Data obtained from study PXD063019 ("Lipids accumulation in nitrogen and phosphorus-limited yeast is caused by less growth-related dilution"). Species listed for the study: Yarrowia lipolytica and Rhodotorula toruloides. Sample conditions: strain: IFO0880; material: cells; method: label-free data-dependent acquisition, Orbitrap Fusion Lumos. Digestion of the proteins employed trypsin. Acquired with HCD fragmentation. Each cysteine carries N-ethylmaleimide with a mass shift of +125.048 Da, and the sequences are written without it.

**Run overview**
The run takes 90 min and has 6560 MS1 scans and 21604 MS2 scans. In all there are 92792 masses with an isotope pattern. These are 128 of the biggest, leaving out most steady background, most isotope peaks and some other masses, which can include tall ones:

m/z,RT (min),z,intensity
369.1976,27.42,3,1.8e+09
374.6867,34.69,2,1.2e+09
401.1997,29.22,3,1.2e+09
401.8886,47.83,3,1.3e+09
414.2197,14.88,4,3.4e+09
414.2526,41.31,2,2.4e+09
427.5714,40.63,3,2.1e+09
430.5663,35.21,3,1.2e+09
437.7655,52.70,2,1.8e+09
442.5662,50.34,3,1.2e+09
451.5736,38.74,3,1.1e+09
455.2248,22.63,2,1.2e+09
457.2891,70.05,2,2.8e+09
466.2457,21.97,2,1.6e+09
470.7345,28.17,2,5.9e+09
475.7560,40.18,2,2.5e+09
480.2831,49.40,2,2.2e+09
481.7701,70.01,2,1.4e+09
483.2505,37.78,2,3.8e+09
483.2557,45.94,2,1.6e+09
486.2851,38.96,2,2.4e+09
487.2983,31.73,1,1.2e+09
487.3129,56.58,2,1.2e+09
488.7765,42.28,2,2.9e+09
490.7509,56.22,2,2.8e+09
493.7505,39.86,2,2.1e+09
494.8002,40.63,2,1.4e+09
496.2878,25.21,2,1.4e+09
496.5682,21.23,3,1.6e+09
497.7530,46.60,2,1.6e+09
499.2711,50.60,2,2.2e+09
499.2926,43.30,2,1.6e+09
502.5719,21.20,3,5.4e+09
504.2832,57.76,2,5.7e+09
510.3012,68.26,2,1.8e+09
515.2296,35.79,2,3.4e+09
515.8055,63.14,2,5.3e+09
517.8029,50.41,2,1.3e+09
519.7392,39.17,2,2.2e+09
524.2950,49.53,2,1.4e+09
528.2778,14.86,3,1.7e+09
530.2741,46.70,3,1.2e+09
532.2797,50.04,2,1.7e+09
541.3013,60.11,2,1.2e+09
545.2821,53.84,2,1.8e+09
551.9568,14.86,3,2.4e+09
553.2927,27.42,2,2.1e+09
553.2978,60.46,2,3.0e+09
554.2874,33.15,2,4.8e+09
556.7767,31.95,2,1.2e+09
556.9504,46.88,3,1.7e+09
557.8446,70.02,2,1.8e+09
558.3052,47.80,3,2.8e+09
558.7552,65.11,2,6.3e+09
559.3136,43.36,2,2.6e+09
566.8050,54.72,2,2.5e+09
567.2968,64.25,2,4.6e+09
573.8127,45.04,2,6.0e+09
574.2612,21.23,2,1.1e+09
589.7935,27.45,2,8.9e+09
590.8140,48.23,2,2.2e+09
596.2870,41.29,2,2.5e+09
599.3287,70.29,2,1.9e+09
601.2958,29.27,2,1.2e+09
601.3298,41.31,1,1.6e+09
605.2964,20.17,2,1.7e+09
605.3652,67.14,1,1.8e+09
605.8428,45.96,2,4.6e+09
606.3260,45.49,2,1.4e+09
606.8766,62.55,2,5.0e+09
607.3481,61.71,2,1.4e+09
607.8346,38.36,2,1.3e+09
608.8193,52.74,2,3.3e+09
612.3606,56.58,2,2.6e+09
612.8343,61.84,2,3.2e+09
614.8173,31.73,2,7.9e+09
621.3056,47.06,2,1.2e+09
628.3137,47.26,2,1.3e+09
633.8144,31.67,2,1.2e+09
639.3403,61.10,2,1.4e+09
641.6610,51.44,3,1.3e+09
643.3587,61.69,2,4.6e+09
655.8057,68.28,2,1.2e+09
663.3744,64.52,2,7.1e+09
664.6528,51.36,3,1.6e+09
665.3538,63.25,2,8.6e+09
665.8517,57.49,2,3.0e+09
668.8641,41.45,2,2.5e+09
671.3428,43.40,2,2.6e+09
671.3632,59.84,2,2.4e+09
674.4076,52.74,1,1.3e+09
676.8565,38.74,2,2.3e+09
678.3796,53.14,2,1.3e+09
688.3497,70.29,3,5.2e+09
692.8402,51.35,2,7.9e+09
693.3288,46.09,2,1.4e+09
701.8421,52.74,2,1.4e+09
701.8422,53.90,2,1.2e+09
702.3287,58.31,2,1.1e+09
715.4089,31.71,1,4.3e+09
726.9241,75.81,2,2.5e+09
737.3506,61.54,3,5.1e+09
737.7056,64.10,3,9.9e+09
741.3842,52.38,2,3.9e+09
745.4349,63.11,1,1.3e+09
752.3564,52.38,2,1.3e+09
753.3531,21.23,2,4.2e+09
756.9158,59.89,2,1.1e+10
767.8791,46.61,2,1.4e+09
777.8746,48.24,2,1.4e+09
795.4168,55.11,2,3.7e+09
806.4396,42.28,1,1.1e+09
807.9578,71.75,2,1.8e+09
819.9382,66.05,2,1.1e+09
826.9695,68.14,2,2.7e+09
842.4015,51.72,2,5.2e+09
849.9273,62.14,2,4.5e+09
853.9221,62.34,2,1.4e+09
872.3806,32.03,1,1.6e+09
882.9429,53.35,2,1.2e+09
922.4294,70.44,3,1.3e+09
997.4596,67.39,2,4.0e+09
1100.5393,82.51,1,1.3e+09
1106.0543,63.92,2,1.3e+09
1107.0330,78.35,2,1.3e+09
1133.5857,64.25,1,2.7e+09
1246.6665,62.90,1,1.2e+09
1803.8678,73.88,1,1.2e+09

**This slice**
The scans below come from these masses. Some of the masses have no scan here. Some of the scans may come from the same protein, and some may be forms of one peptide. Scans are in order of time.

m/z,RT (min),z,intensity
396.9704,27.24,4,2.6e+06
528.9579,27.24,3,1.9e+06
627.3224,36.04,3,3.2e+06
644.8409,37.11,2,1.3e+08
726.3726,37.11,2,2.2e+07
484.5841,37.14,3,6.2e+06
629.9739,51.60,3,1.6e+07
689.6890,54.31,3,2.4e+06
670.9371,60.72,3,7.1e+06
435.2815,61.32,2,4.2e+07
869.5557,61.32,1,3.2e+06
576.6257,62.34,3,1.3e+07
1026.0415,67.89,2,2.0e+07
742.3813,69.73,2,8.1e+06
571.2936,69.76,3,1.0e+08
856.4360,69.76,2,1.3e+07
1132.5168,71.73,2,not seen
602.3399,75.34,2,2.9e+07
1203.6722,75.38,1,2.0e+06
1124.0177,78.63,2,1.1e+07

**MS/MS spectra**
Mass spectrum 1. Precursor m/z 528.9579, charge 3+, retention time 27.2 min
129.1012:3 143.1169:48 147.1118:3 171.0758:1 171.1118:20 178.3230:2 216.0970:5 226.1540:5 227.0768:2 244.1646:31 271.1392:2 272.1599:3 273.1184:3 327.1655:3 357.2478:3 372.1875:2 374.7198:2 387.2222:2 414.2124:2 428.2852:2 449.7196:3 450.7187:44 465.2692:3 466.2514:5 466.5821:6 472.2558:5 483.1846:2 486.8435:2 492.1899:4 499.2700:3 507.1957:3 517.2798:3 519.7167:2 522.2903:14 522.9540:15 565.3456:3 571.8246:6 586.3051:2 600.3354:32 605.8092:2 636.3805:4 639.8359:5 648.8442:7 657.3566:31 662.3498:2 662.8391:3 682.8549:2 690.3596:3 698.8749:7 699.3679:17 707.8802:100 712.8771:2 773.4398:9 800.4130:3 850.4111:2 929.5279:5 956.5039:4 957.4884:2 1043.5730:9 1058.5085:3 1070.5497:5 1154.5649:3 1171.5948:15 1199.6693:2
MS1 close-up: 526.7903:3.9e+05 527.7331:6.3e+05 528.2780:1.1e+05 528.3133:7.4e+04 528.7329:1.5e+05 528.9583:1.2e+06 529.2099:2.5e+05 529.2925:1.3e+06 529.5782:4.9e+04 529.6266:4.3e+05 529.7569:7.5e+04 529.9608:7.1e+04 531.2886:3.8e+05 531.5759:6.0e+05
First choice: AVTNGVNGVHAHALPK 0.99
Matched peaks: 147.1118 is y1 | 244.1646 is y2 | 357.2478 is y3 | 428.2852 is y4 | 565.3456 is y5 | 636.3805 is y6 | 773.4398 is y7 | 387.2222 is y7(2+) | 929.5279 is y9 | 465.2692 is y9(2+) | 1043.5730 is y10 | 522.2903 is y10(2+) | 571.8246 is y11(2+) | 1199.6693 is y12 | 600.3354 is y12(2+) | 657.3566 is y13(2+) | 707.8802 is y14(2+) | 472.2558 is y14(3+) | 171.1118 is b2 | 272.1599 is b3 | 129.1012 is y1-18 | 226.1540 is y2-18 | 648.8442 is y13-17(2+) | 698.8749 is y14-18(2+) | 699.3679 is y14-17(2+) | 605.8092 is b13-18(2+) | 662.3498 is b14-18(2+) | 662.8391 is b14-17(2+) | 143.1169 is a2 | 522.9540 is prec-18(3+) | 216.0970 is internal TN | 271.1392 is internal NGV | 273.1184 is internal TNG | 372.1875 is internal VTNG

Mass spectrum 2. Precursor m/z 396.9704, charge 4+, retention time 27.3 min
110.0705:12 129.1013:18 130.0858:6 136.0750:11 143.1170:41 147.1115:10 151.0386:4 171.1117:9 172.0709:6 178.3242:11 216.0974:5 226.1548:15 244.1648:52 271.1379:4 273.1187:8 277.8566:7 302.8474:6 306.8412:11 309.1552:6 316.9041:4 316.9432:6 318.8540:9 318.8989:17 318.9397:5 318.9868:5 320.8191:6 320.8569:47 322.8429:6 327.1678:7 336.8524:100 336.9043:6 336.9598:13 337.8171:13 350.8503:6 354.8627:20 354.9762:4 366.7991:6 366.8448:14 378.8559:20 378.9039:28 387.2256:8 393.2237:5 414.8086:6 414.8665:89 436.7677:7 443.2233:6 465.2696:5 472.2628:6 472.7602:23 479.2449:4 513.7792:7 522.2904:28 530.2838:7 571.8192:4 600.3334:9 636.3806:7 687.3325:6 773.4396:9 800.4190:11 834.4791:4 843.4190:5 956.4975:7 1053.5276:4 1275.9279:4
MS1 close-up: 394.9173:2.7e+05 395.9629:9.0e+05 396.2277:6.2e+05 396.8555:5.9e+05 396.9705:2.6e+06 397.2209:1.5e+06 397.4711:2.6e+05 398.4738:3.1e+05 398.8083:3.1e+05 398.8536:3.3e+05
The same neutral mass as scan 1, at another charge and at about the same time. The peaks in common include that scan's y6, y7, y7(2+), y9(2+), y10(2+), y11(2+), y12(2+) and y14(3+).
First choice: AVTNGVNGVHAHALPK 0.99
Matched peaks: 147.1115 is y1 | 244.1648 is y2 | 636.3806 is y6 | 773.4396 is y7 | 387.2256 is y7(2+) | 465.2696 is y9(2+) | 522.2904 is y10(2+) | 571.8192 is y11(2+) | 600.3334 is y12(2+) | 472.2628 is y14(3+) | 171.1117 is b2 | 443.2233 is b5 | 129.1013 is y1-18 | 130.0858 is y1-17 | 226.1548 is y2-18 | 513.7792 is y10-17(2+) | 143.1170 is a2 | 271.1379 is internal NGV | 273.1187 is internal TNG | 393.2237 is internal AHAL | 110.0705 is imm. H

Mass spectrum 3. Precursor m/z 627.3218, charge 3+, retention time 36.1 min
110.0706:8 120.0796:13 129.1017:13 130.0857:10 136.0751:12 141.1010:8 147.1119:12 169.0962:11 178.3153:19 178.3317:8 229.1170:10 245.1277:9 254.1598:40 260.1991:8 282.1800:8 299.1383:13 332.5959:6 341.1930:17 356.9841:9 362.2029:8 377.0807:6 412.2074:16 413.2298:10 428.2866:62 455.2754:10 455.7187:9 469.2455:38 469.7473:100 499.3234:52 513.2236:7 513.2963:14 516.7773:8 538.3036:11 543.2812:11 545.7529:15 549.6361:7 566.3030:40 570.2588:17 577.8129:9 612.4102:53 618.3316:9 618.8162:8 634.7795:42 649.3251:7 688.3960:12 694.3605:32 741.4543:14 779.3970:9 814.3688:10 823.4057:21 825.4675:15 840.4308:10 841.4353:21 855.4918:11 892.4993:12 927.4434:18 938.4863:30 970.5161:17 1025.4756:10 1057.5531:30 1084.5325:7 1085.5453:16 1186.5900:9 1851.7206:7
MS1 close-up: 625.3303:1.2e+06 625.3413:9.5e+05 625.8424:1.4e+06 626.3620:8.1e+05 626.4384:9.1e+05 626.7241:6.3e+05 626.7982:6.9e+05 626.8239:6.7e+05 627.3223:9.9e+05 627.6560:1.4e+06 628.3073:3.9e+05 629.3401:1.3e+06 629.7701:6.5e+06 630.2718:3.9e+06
First choice: RPSPQQESDNELAPAIK 0.99
Matched peaks: 147.1119 is y1 | 260.1991 is y2 | 428.2866 is y4 | 499.3234 is y5 | 612.4102 is y6 | 741.4543 is y7 | 855.4918 is y8 | 970.5161 is y9 | 1057.5531 is y10 | 1186.5900 is y11 | 254.1598 is b2 | 341.1930 is b3 | 566.3030 is b5 | 694.3605 is b6 | 823.4057 is b7 | 412.2074 is b7(2+) | 455.7187 is b8(2+) | 1025.4756 is b9 | 570.2588 is b10(2+) | 634.7795 is b11(2+) | 129.1017 is y1-18 | 130.0857 is y1-17 | 649.3251 is y12-17(2+) | 141.1010 is internal AP-28 | 169.0962 is internal AP | 282.1800 is internal LAP

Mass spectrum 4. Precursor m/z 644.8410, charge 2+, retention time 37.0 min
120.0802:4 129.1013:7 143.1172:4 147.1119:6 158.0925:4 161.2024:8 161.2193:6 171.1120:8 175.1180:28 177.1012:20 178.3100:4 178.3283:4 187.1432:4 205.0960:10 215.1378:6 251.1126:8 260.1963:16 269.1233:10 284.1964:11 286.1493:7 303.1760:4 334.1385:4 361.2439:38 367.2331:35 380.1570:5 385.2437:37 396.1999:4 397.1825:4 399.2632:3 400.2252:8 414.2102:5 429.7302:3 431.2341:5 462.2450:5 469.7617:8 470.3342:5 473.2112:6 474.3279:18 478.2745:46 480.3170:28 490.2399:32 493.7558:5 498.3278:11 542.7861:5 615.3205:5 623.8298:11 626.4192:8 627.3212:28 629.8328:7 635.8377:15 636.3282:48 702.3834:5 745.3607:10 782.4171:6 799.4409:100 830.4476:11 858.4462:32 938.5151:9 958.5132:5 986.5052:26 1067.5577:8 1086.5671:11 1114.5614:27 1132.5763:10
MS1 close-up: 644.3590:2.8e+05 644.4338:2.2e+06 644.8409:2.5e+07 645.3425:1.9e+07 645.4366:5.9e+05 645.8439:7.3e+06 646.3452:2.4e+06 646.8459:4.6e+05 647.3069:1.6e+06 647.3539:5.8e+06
First choice: GFERPSAIQQR 0.99
Matched peaks: 175.1180 is y1 | 303.1760 is y2 | 431.2341 is y3 | 702.3834 is y6 | 799.4409 is y7 | 400.2252 is y7(2+) | 478.2745 is y8(2+) | 205.0960 is b2 | 334.1385 is b3 | 490.2399 is b4 | 745.3607 is b7 | 858.4462 is b8 | 429.7302 is b8(2+) | 986.5052 is b9 | 493.7558 is b9(2+) | 1114.5614 is b10 | 158.0925 is y1-17 | 286.1493 is y2-17 | 414.2102 is y3-17 | 782.4171 is y7-17 | 938.5151 is y8-17 | 469.7617 is y8-17(2+) | 1067.5577 is y9-17 | 473.2112 is b4-17 | 177.1012 is a2 | 462.2450 is a4 | 830.4476 is a8 | 958.5132 is a9 | 1086.5671 is a10 | 635.8377 is prec-18(2+) | 636.3282 is prec-17(2+) | 120.0802 is imm. F

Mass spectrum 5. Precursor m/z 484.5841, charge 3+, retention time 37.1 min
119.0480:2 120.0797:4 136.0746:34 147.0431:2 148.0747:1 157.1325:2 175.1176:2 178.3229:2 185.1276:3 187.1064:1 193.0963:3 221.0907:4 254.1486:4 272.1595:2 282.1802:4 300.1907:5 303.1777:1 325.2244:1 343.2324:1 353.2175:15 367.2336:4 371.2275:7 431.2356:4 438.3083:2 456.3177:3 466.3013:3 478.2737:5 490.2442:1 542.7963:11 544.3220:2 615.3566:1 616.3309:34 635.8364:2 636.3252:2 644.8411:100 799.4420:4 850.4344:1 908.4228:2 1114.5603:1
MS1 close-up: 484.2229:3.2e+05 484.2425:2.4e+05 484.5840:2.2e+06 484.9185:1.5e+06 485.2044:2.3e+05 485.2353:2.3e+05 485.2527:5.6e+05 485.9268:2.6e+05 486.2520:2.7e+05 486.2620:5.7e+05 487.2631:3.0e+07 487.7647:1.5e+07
Compared with scan 4, the neutral mass is about 163.06 Da heavier. The two peak together, so the shorter may have broken off the longer in the ion source. Shared peaks include that scan's y1, y2, y3, y7 and y8(2+). Shifted by that mass: scan 4's b7 to 908.4228 (b8 here).
First choice: YGFERPSAIQQR 0.99
Matched peaks: 175.1176 is y1 | 303.1777 is y2 | 431.2356 is y3 | 544.3220 is y4 | 615.3566 is y5 | 799.4420 is y7 | 478.2737 is y8(2+) | 542.7963 is y9(2+) | 616.3309 is y10(2+) | 644.8411 is y11(2+) | 221.0907 is b2 | 908.4228 is b8 | 635.8364 is y11-18(2+) | 636.3252 is y11-17(2+) | 193.0963 is a2 | 157.1325 is internal AI-28 | 185.1276 is internal AI | 254.1486 is internal SAI-18 | 272.1595 is internal SAI | 490.2442 is internal GFER | 120.0797 is imm. F | 136.0746 is imm. Y

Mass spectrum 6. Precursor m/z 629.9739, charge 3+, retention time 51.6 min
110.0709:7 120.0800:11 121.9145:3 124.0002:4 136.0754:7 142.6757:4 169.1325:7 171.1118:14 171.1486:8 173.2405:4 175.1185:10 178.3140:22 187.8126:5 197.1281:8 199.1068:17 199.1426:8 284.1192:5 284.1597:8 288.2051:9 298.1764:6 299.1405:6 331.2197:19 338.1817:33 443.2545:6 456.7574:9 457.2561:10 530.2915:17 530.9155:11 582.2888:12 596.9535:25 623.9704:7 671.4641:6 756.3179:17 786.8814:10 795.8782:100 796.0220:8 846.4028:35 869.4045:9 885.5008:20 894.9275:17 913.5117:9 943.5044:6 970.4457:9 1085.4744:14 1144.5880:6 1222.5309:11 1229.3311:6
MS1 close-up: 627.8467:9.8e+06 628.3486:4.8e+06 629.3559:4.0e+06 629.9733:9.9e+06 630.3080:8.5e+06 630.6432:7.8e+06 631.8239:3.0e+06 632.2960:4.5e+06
First choice: VPTPASLHDTLSTDDYR 0.99
Matched peaks: 175.1185 is y1 | 338.1817 is y2 | 756.3179 is y6 | 869.4045 is y7 | 970.4457 is y8 | 1085.4744 is y9 | 1222.5309 is y10 | 795.8782 is y14(2+) | 530.9155 is y14(3+) | 846.4028 is y15(2+) | 894.9275 is y16(2+) | 596.9535 is y16(3+) | 197.1281 is b2 | 298.1764 is b3 | 169.1325 is a2 | 623.9704 is prec-18(3+) | 171.1118 is internal PT-28 | 199.1068 is internal PT | 110.0709 is imm. H | 136.0754 is imm. Y

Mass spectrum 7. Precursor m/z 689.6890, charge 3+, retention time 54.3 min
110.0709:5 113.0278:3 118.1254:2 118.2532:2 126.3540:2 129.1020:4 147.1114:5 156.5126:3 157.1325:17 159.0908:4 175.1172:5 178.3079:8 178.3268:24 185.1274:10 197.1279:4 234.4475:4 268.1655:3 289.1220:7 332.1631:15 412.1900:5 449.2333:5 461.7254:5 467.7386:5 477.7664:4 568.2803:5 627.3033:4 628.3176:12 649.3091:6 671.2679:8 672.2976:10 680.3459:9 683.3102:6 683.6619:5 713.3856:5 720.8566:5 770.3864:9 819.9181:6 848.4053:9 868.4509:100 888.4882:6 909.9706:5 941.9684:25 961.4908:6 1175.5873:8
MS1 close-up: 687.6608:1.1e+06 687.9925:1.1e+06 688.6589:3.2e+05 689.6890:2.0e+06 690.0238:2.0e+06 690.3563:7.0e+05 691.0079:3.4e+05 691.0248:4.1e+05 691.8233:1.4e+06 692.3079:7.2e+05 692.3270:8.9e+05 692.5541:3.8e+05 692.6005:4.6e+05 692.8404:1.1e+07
First choice: AIM[+15.9949]PVVAGHDVIAQAQ[+0.9840]SGTGK 0.90; or AIM[+15.9949]PVVAGHDVIAQ[+0.9840]AQSGTGK 0.05
Matched peaks under the best match: 147.1114 is y1 | 449.2333 is y5 | 649.3091 is y7 | 848.4053 is y9 | 961.4908 is y10 | 1175.5873 is y12 | 720.8566 is y15(2+) | 770.3864 is y16(2+) | 819.9181 is y17(2+) | 868.4509 is y18(2+) | 941.9684 is y19(2+) | 185.1274 is b2 | 332.1631 is b3 | 129.1020 is y1-18 | 909.9706 is y19-64(2+) | 268.1655 is b3-64 | 157.1325 is a2 | 197.1279 is internal PV | 110.0709 is imm. H

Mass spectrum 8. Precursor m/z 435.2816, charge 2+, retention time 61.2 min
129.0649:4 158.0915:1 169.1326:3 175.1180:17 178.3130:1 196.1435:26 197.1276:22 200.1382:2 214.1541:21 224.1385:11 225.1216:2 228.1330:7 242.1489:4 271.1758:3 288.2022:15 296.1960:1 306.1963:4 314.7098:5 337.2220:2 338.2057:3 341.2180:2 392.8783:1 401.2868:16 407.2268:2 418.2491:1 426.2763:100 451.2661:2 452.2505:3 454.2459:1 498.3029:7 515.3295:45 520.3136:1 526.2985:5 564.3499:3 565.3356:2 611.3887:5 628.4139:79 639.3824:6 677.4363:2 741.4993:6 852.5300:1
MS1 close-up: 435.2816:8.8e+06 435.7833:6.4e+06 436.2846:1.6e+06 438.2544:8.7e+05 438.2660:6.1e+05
First choice: QILNILR 0.98
Matched peaks: 175.1180 is y1 | 288.2022 is y2 | 401.2868 is y3 | 515.3295 is y4 | 628.4139 is y5 | 314.7098 is y5(2+) | 741.4993 is y6 | 242.1489 is b2 | 158.0915 is y1-17 | 271.1758 is y2-17 | 498.3029 is y4-17 | 611.3887 is y5-17 | 306.1963 is y5-17(2+) | 224.1385 is b2-18 | 225.1216 is b2-17 | 337.2220 is b3-18 | 338.2057 is b3-17 | 451.2661 is b4-18 | 452.2505 is b4-17 | 564.3499 is b5-18 | 565.3356 is b5-17 | 677.4363 is b6-18 | 214.1541 is a2 | 426.2763 is prec-18(2+) | 200.1382 is internal LN-28 | 228.1330 is internal LN | 341.2180 is internal ILN

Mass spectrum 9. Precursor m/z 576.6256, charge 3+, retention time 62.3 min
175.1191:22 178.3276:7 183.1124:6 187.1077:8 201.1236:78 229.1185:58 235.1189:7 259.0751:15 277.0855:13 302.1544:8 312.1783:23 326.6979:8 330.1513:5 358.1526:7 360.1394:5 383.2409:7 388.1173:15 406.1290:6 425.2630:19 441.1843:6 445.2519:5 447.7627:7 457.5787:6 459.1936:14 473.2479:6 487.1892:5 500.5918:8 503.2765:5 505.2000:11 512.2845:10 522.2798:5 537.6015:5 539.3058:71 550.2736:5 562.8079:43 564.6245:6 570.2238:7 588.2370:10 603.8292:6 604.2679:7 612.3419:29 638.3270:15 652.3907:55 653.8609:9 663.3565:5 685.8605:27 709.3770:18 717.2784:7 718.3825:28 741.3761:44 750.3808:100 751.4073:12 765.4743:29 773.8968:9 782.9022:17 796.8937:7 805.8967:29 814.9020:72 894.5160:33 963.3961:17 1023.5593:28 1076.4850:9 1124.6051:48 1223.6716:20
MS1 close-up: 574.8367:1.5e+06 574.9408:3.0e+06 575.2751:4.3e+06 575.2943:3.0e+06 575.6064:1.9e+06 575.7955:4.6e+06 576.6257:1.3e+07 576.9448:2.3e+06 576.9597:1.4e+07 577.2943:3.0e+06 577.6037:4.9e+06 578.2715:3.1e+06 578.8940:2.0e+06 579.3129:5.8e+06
First choice: VEEM[+15.9949]VTEELLNLHR 0.99
Matched peaks: 175.1191 is y1 | 312.1783 is y2 | 425.2630 is y3 | 539.3058 is y4 | 652.3907 is y5 | 326.6979 is y5(2+) | 765.4743 is y6 | 383.2409 is y6(2+) | 894.5160 is y7 | 447.7627 is y7(2+) | 1023.5593 is y8 | 512.2845 is y8(2+) | 1124.6051 is y9 | 562.8079 is y9(2+) | 1223.6716 is y10 | 612.3419 is y10(2+) | 685.8605 is y11(2+) | 457.5787 is y11(3+) | 750.3808 is y12(2+) | 500.5918 is y12(3+) | 814.9020 is y13(2+) | 229.1185 is b2 | 505.2000 is b4 | 604.2679 is b5 | 963.3961 is b8 | 1076.4850 is b9 | 522.2798 is y4-17 | 503.2765 is y8-18(2+) | 603.8292 is y10-17(2+) | 653.8609 is y11-64(2+) | 718.3825 is y12-64(2+) | 741.3761 is y12-18(2+) | 782.9022 is y13-64(2+) | 805.8967 is y13-18(2+) | 487.1892 is b4-18 | 201.1236 is a2 | 259.0751 is internal EM[+15.9949]-18 | 277.0855 is internal EM[+15.9949] | 360.1394 is internal TEE | 388.1173 is internal EEM[+15.9949]-18 | 406.1290 is internal EEM[+15.9949]

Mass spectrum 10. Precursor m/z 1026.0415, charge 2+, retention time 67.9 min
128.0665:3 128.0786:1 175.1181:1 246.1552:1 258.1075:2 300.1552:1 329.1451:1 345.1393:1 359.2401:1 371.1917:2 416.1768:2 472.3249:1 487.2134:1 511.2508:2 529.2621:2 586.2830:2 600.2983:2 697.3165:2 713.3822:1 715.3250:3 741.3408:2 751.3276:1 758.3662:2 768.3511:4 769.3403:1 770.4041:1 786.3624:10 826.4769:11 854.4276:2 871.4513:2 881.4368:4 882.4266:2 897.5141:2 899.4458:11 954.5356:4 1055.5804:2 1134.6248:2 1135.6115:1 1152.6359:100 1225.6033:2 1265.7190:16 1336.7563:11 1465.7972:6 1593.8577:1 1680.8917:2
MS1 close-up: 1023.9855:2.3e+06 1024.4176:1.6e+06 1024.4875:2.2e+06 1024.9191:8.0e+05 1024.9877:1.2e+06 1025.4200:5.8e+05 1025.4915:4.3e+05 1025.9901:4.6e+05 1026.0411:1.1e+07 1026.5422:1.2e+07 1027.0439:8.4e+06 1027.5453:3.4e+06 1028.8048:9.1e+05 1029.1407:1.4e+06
First choice: LGEASQEALPTGAPQELLAR 0.99
Matched peaks: 175.1181 is y1 | 246.1552 is y2 | 359.2401 is y3 | 472.3249 is y4 | 826.4769 is y7 | 897.5141 is y8 | 954.5356 is y9 | 1055.5804 is y10 | 1152.6359 is y11 | 1265.7190 is y12 | 1336.7563 is y13 | 1465.7972 is y14 | 1593.8577 is y15 | 1680.8917 is y16 | 300.1552 is b3 | 371.1917 is b4 | 586.2830 is b6 | 715.3250 is b7 | 786.3624 is b8 | 899.4458 is b9 | 1225.6033 is b13 | 1134.6248 is y11-18 | 1135.6115 is y11-17 | 697.3165 is b7-18 | 768.3511 is b8-18 | 769.3403 is b8-17 | 881.4368 is b9-18 | 882.4266 is b9-17 | 758.3662 is a8 | 871.4513 is a9 | 258.1075 is internal QE | 329.1451 is internal QEA | 345.1393 is internal SQE | 416.1768 is internal EASQ

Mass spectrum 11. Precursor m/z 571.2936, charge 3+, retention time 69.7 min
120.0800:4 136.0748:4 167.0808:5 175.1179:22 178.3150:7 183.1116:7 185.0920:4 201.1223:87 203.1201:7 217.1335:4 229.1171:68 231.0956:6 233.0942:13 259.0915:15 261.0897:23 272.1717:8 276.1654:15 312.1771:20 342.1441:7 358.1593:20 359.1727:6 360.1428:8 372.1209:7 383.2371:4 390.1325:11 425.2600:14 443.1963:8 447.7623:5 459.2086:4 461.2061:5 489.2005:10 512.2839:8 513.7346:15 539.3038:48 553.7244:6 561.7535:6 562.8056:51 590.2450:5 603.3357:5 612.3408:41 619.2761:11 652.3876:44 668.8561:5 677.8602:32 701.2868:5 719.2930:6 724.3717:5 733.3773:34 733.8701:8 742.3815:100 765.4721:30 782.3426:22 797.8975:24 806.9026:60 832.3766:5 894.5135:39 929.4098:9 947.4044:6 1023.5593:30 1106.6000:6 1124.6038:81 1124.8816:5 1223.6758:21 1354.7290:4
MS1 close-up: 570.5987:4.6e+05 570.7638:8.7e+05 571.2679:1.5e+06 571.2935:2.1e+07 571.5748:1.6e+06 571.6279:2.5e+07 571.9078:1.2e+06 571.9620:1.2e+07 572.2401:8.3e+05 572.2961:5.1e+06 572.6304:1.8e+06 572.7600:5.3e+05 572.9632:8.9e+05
Compared with scan 9, the neutral mass is about 16.00 Da lighter. The peaks in common include that scan's y7, y7(2+), y8, y8(2+), y9, y9(2+), y10 and y10(2+). Shifted by that mass, divided by the ion's charge: scan 9's b4 to 489.2005, b8 to 947.4044, y11(2+) to 677.8602, y12(2+) to 742.3815, y13(2+) to 806.9026.
First choice: VEEMVTEELLNLHR 0.99
Matched peaks: 175.1179 is y1 | 312.1771 is y2 | 425.2600 is y3 | 539.3038 is y4 | 652.3876 is y5 | 765.4721 is y6 | 383.2371 is y6(2+) | 894.5135 is y7 | 447.7623 is y7(2+) | 1023.5593 is y8 | 512.2839 is y8(2+) | 1124.6038 is y9 | 562.8056 is y9(2+) | 1223.6758 is y10 | 612.3408 is y10(2+) | 677.8602 is y11(2+) | 742.3815 is y12(2+) | 806.9026 is y13(2+) | 229.1171 is b2 | 358.1593 is b3 | 489.2005 is b4 | 947.4044 is b8 | 1106.6000 is y9-18 | 603.3357 is y10-18(2+) | 668.8561 is y11-18(2+) | 733.3773 is y12-18(2+) | 733.8701 is y12-17(2+) | 797.8975 is y13-18(2+) | 201.1223 is a2 | 461.2061 is a4 | 231.0956 is internal TE | 233.0942 is internal EM-28 | 259.0915 is internal EE | 261.0897 is internal EM | 372.1209 is internal EEM-18 | 390.1325 is internal EEM | 459.2086 is internal VTEE

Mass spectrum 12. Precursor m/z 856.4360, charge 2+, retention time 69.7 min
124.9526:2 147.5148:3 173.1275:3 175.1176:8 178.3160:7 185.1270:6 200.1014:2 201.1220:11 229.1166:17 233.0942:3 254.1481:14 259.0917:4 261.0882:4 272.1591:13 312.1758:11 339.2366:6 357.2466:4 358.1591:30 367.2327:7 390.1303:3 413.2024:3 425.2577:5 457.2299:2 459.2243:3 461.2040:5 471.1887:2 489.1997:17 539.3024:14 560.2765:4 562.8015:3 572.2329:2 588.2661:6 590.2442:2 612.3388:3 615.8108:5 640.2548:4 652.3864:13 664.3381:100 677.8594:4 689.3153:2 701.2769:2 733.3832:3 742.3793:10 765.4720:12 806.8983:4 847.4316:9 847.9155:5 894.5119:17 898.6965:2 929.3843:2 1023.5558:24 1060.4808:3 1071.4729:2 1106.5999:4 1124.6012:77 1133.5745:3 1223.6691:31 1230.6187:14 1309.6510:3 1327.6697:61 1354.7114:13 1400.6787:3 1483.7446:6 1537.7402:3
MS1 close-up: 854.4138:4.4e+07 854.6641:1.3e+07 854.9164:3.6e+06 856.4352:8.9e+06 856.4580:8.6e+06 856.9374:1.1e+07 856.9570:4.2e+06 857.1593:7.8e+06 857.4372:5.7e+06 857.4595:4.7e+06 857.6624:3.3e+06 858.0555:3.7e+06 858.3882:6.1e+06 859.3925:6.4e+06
The same neutral mass as scan 11, in a different charge state and at about the same time. Recurring here: scan 11's y8, y9, y9(2+), y10, y10(2+), y11(2+), y12(2+) and y13(2+).
First choice: VEEMVTEELLNLHR 0.99
Matched peaks: 175.1176 is y1 | 312.1758 is y2 | 425.2577 is y3 | 539.3024 is y4 | 652.3864 is y5 | 765.4720 is y6 | 894.5119 is y7 | 1023.5558 is y8 | 1124.6012 is y9 | 562.8015 is y9(2+) | 1223.6691 is y10 | 612.3388 is y10(2+) | 1354.7114 is y11 | 677.8594 is y11(2+) | 1483.7446 is y12 | 742.3793 is y12(2+) | 806.8983 is y13(2+) | 229.1166 is b2 | 358.1591 is b3 | 489.1997 is b4 | 588.2661 is b5 | 689.3153 is b6 | 1060.4808 is b9 | 1400.6787 is b12 | 1537.7402 is b13 | 1106.5999 is y9-18 | 733.3832 is y12-18(2+) | 471.1887 is b4-18 | 929.3843 is b8-18 | 201.1220 is a2 | 461.2040 is a4 | 560.2765 is a5 | 847.4316 is prec-18(2+) | 847.9155 is prec-17(2+) | 233.0942 is internal EM-28 | 259.0917 is internal EE | 261.0882 is internal EM | 390.1303 is internal EEM

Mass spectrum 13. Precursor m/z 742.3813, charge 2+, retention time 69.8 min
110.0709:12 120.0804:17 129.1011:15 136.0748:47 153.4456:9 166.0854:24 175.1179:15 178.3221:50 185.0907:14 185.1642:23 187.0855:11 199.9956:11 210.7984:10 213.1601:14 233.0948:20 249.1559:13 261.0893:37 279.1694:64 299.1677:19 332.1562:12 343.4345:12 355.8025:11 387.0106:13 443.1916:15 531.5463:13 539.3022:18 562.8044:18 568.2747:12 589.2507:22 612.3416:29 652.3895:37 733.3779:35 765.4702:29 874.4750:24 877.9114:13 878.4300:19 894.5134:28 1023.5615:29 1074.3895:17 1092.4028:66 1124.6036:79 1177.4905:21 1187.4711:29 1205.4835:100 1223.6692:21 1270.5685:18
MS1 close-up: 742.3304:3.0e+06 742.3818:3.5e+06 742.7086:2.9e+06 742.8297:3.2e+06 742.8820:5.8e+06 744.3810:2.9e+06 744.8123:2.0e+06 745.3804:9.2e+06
Relative to scan 12, the neutral mass is about 228.11 Da lighter. The peaks in common include scan 12's y5, y6, y7, y8, y9, y9(2+), y10 and y10(2+). Moved by the same mass: scan 12's b4 to 261.0893 (b2 here).
First choice: EMVTEELLNLHR 0.99
Matched peaks: 175.1179 is y1 | 539.3022 is y4 | 652.3895 is y5 | 765.4702 is y6 | 894.5134 is y7 | 1023.5615 is y8 | 1124.6036 is y9 | 562.8044 is y9(2+) | 1223.6692 is y10 | 612.3416 is y10(2+) | 261.0893 is b2 | 443.1916 is b4-18 | 233.0948 is a2 | 733.3779 is prec-18(2+) | 110.0709 is imm. H

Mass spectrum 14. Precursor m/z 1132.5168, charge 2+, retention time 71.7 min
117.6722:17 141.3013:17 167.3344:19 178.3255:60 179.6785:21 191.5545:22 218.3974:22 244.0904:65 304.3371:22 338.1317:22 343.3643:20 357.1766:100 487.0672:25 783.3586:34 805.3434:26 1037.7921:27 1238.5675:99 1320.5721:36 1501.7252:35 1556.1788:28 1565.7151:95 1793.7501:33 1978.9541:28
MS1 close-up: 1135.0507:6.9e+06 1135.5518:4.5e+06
First choice: ENLICPTEPEYIDM[+15.9949]VNNK with an M+1 precursor 0.90
Matched peaks: 1238.5675 is y10 | 1565.7151 is y13 | 783.3586 is y13(2+) | 1793.7501 is y14 | 244.0904 is b2 | 357.1766 is b3

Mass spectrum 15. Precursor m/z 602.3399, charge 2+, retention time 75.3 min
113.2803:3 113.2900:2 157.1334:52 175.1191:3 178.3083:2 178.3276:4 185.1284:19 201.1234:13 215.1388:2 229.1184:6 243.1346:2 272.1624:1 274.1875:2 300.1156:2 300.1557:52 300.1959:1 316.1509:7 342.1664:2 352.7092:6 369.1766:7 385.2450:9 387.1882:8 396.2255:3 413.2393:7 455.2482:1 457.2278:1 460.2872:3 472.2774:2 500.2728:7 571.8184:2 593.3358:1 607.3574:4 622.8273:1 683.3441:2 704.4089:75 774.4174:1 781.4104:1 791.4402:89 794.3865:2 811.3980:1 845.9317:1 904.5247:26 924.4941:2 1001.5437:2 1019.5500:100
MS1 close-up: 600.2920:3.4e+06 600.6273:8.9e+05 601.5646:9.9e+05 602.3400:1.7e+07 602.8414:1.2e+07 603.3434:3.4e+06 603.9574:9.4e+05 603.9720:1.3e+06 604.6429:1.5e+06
First choice: AIDISPFSVVR 0.99
Matched peaks: 175.1191 is y1 | 274.1875 is y2 | 460.2872 is y4 | 607.3574 is y5 | 704.4089 is y6 | 352.7092 is y6(2+) | 791.4402 is y7 | 396.2255 is y7(2+) | 904.5247 is y8 | 1019.5500 is y9 | 185.1284 is b2 | 300.1557 is b3 | 413.2393 is b4 | 500.2728 is b5 | 774.4174 is y7-17 | 1001.5437 is y9-18 | 157.1334 is a2 | 272.1624 is a3 | 385.2450 is a4 | 472.2774 is a5 | 593.3358 is prec-18(2+) | 201.1234 is internal IS | 229.1184 is internal ID | 316.1509 is internal DIS

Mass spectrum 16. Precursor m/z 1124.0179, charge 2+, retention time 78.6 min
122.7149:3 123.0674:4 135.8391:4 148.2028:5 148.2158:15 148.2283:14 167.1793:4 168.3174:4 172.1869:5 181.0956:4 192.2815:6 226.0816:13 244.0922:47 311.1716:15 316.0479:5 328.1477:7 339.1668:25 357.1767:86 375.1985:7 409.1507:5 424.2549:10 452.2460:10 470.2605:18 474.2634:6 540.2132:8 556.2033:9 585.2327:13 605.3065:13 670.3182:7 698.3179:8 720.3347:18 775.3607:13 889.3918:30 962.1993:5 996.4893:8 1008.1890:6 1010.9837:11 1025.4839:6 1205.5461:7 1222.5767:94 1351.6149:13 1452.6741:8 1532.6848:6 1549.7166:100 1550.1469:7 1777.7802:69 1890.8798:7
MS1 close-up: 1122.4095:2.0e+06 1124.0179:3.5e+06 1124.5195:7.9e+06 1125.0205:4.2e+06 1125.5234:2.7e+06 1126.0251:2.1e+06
First choice: ENLICPTEPEYIDMVNNK 0.99
Matched peaks: 375.1985 is y3 | 474.2634 is y4 | 605.3065 is y5 | 720.3347 is y6 | 996.4893 is y8 | 1222.5767 is y10 | 1351.6149 is y11 | 1452.6741 is y12 | 1549.7166 is y13 | 775.3607 is y13(2+) | 1777.7802 is y14 | 889.3918 is y14(2+) | 1890.8798 is y15 | 244.0922 is b2 | 357.1767 is b3 | 470.2605 is b4 | 698.3179 is b5 | 1205.5461 is y10-17 | 1532.6848 is y13-17 | 226.0816 is b2-18 | 339.1668 is b3-18 | 452.2460 is b4-18 | 670.3182 is a5 | 328.1477 is internal PTE | 556.2033 is internal CPTE

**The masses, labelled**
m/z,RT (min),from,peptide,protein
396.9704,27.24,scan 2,AVTNGVNGVHAHALPK,"(2E,6E)-farnesyl diphosphate synthase (A0A0K3CJ78)"
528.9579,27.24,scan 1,AVTNGVNGVHAHALPK,"(2E,6E)-farnesyl diphosphate synthase (A0A0K3CJ78)"
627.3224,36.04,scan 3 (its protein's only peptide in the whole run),RPSPQQESDNELAPAIK,Proteophosphoglycan ppg4 (A0A2T0A881) (rests on one peptide)
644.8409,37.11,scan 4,GFERPSAIQQR,ATP-dependent RNA helicase eIF4A (A0A0K3CGW5)
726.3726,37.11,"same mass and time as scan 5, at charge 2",YGFERPSAIQQR,ATP-dependent RNA helicase eIF4A (A0A0K3CGW5)
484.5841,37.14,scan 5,YGFERPSAIQQR,ATP-dependent RNA helicase eIF4A (A0A0K3CGW5)
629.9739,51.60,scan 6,VPTPASLHDTLSTDDYR,BY PROTMAP: gi|472584913|gb|EMS22488.1| fungal specific transcription factor [Rhodosporidium toruloides NP11] gi|647400951|emb|CDR46826.1| RHTO0S13e02300g1_1 [Rhodosporidium toruloides] (A0A0K3CRX2)
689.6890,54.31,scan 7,AIM[+15.9949]PVVAGHDVIAQAQ[+0.9840]SGTGK (site uncertain),ATP-dependent RNA helicase eIF4A (A0A0K3CGW5)
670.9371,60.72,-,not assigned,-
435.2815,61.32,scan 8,QILNILR,"(2E,6E)-farnesyl diphosphate synthase (A0A0K3CJ78)"
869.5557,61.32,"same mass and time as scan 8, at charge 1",QILNILR,"(2E,6E)-farnesyl diphosphate synthase (A0A0K3CJ78)"
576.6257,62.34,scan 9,VEEM[+15.9949]VTEELLNLHR,"(2E,6E)-farnesyl diphosphate synthase (A0A0K3CJ78)"
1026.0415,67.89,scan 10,LGEASQEALPTGAPQELLAR,BY PROTMAP: gi|472584913|gb|EMS22488.1| fungal specific transcription factor [Rhodosporidium toruloides NP11] gi|647400951|emb|CDR46826.1| RHTO0S13e02300g1_1 [Rhodosporidium toruloides] (A0A0K3CRX2)
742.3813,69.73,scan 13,EMVTEELLNLHR,"(2E,6E)-farnesyl diphosphate synthase (A0A0K3CJ78)"
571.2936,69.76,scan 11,VEEMVTEELLNLHR,"(2E,6E)-farnesyl diphosphate synthase (A0A0K3CJ78)"
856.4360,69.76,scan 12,VEEMVTEELLNLHR,"(2E,6E)-farnesyl diphosphate synthase (A0A0K3CJ78)"
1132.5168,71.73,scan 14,ENLICPTEPEYIDM[+15.9949]VNNK with an M+1 precursor,"(2E,6E)-farnesyl diphosphate synthase (A0A0K3CJ78)"
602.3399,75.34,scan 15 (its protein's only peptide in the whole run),AIDISPFSVVR,WD40-repeat-containing domain protein (A0A2T0A7Y7) (rests on one peptide)
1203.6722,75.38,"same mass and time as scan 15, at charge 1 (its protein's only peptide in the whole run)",AIDISPFSVVR,WD40-repeat-containing domain protein (A0A2T0A7Y7) (rests on one peptide)
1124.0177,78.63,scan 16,ENLICPTEPEYIDMVNNK,"(2E,6E)-farnesyl diphosphate synthase (A0A0K3CJ78)"

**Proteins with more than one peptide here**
- Scans 1, 2, 8, 9, 11, 12, 13, 14 and 16: 5 peptides of (2E,6E)-farnesyl diphosphate synthase (FGENESH: predicted gene_9.205, A0A0K3CJ78). These scans cover residues 129-142, 152-169, 248-254 and 343-358 of its 359 residues.
- Scans 4, 5 and 7: 3 peptides of ATP-dependent RNA helicase eIF4A (FGENESH: predicted gene_4.63, A0A0K3CGW5). These scans cover residues 61-93 of its 416 residues.
- Scans 6 and 10: 2 peptides of BY PROTMAP: gi|472584913|gb|EMS22488.1| fungal specific transcription factor [Rhodosporidium toruloides NP11] gi|647400951|emb|CDR46826.1| RHTO0S13e02300g1_1 [Rhodosporidium toruloides] (FGENESH: predicted gene_16.152, A0A0K3CRX2). These scans cover residues 205-221 and 293-312 of its 755 residues.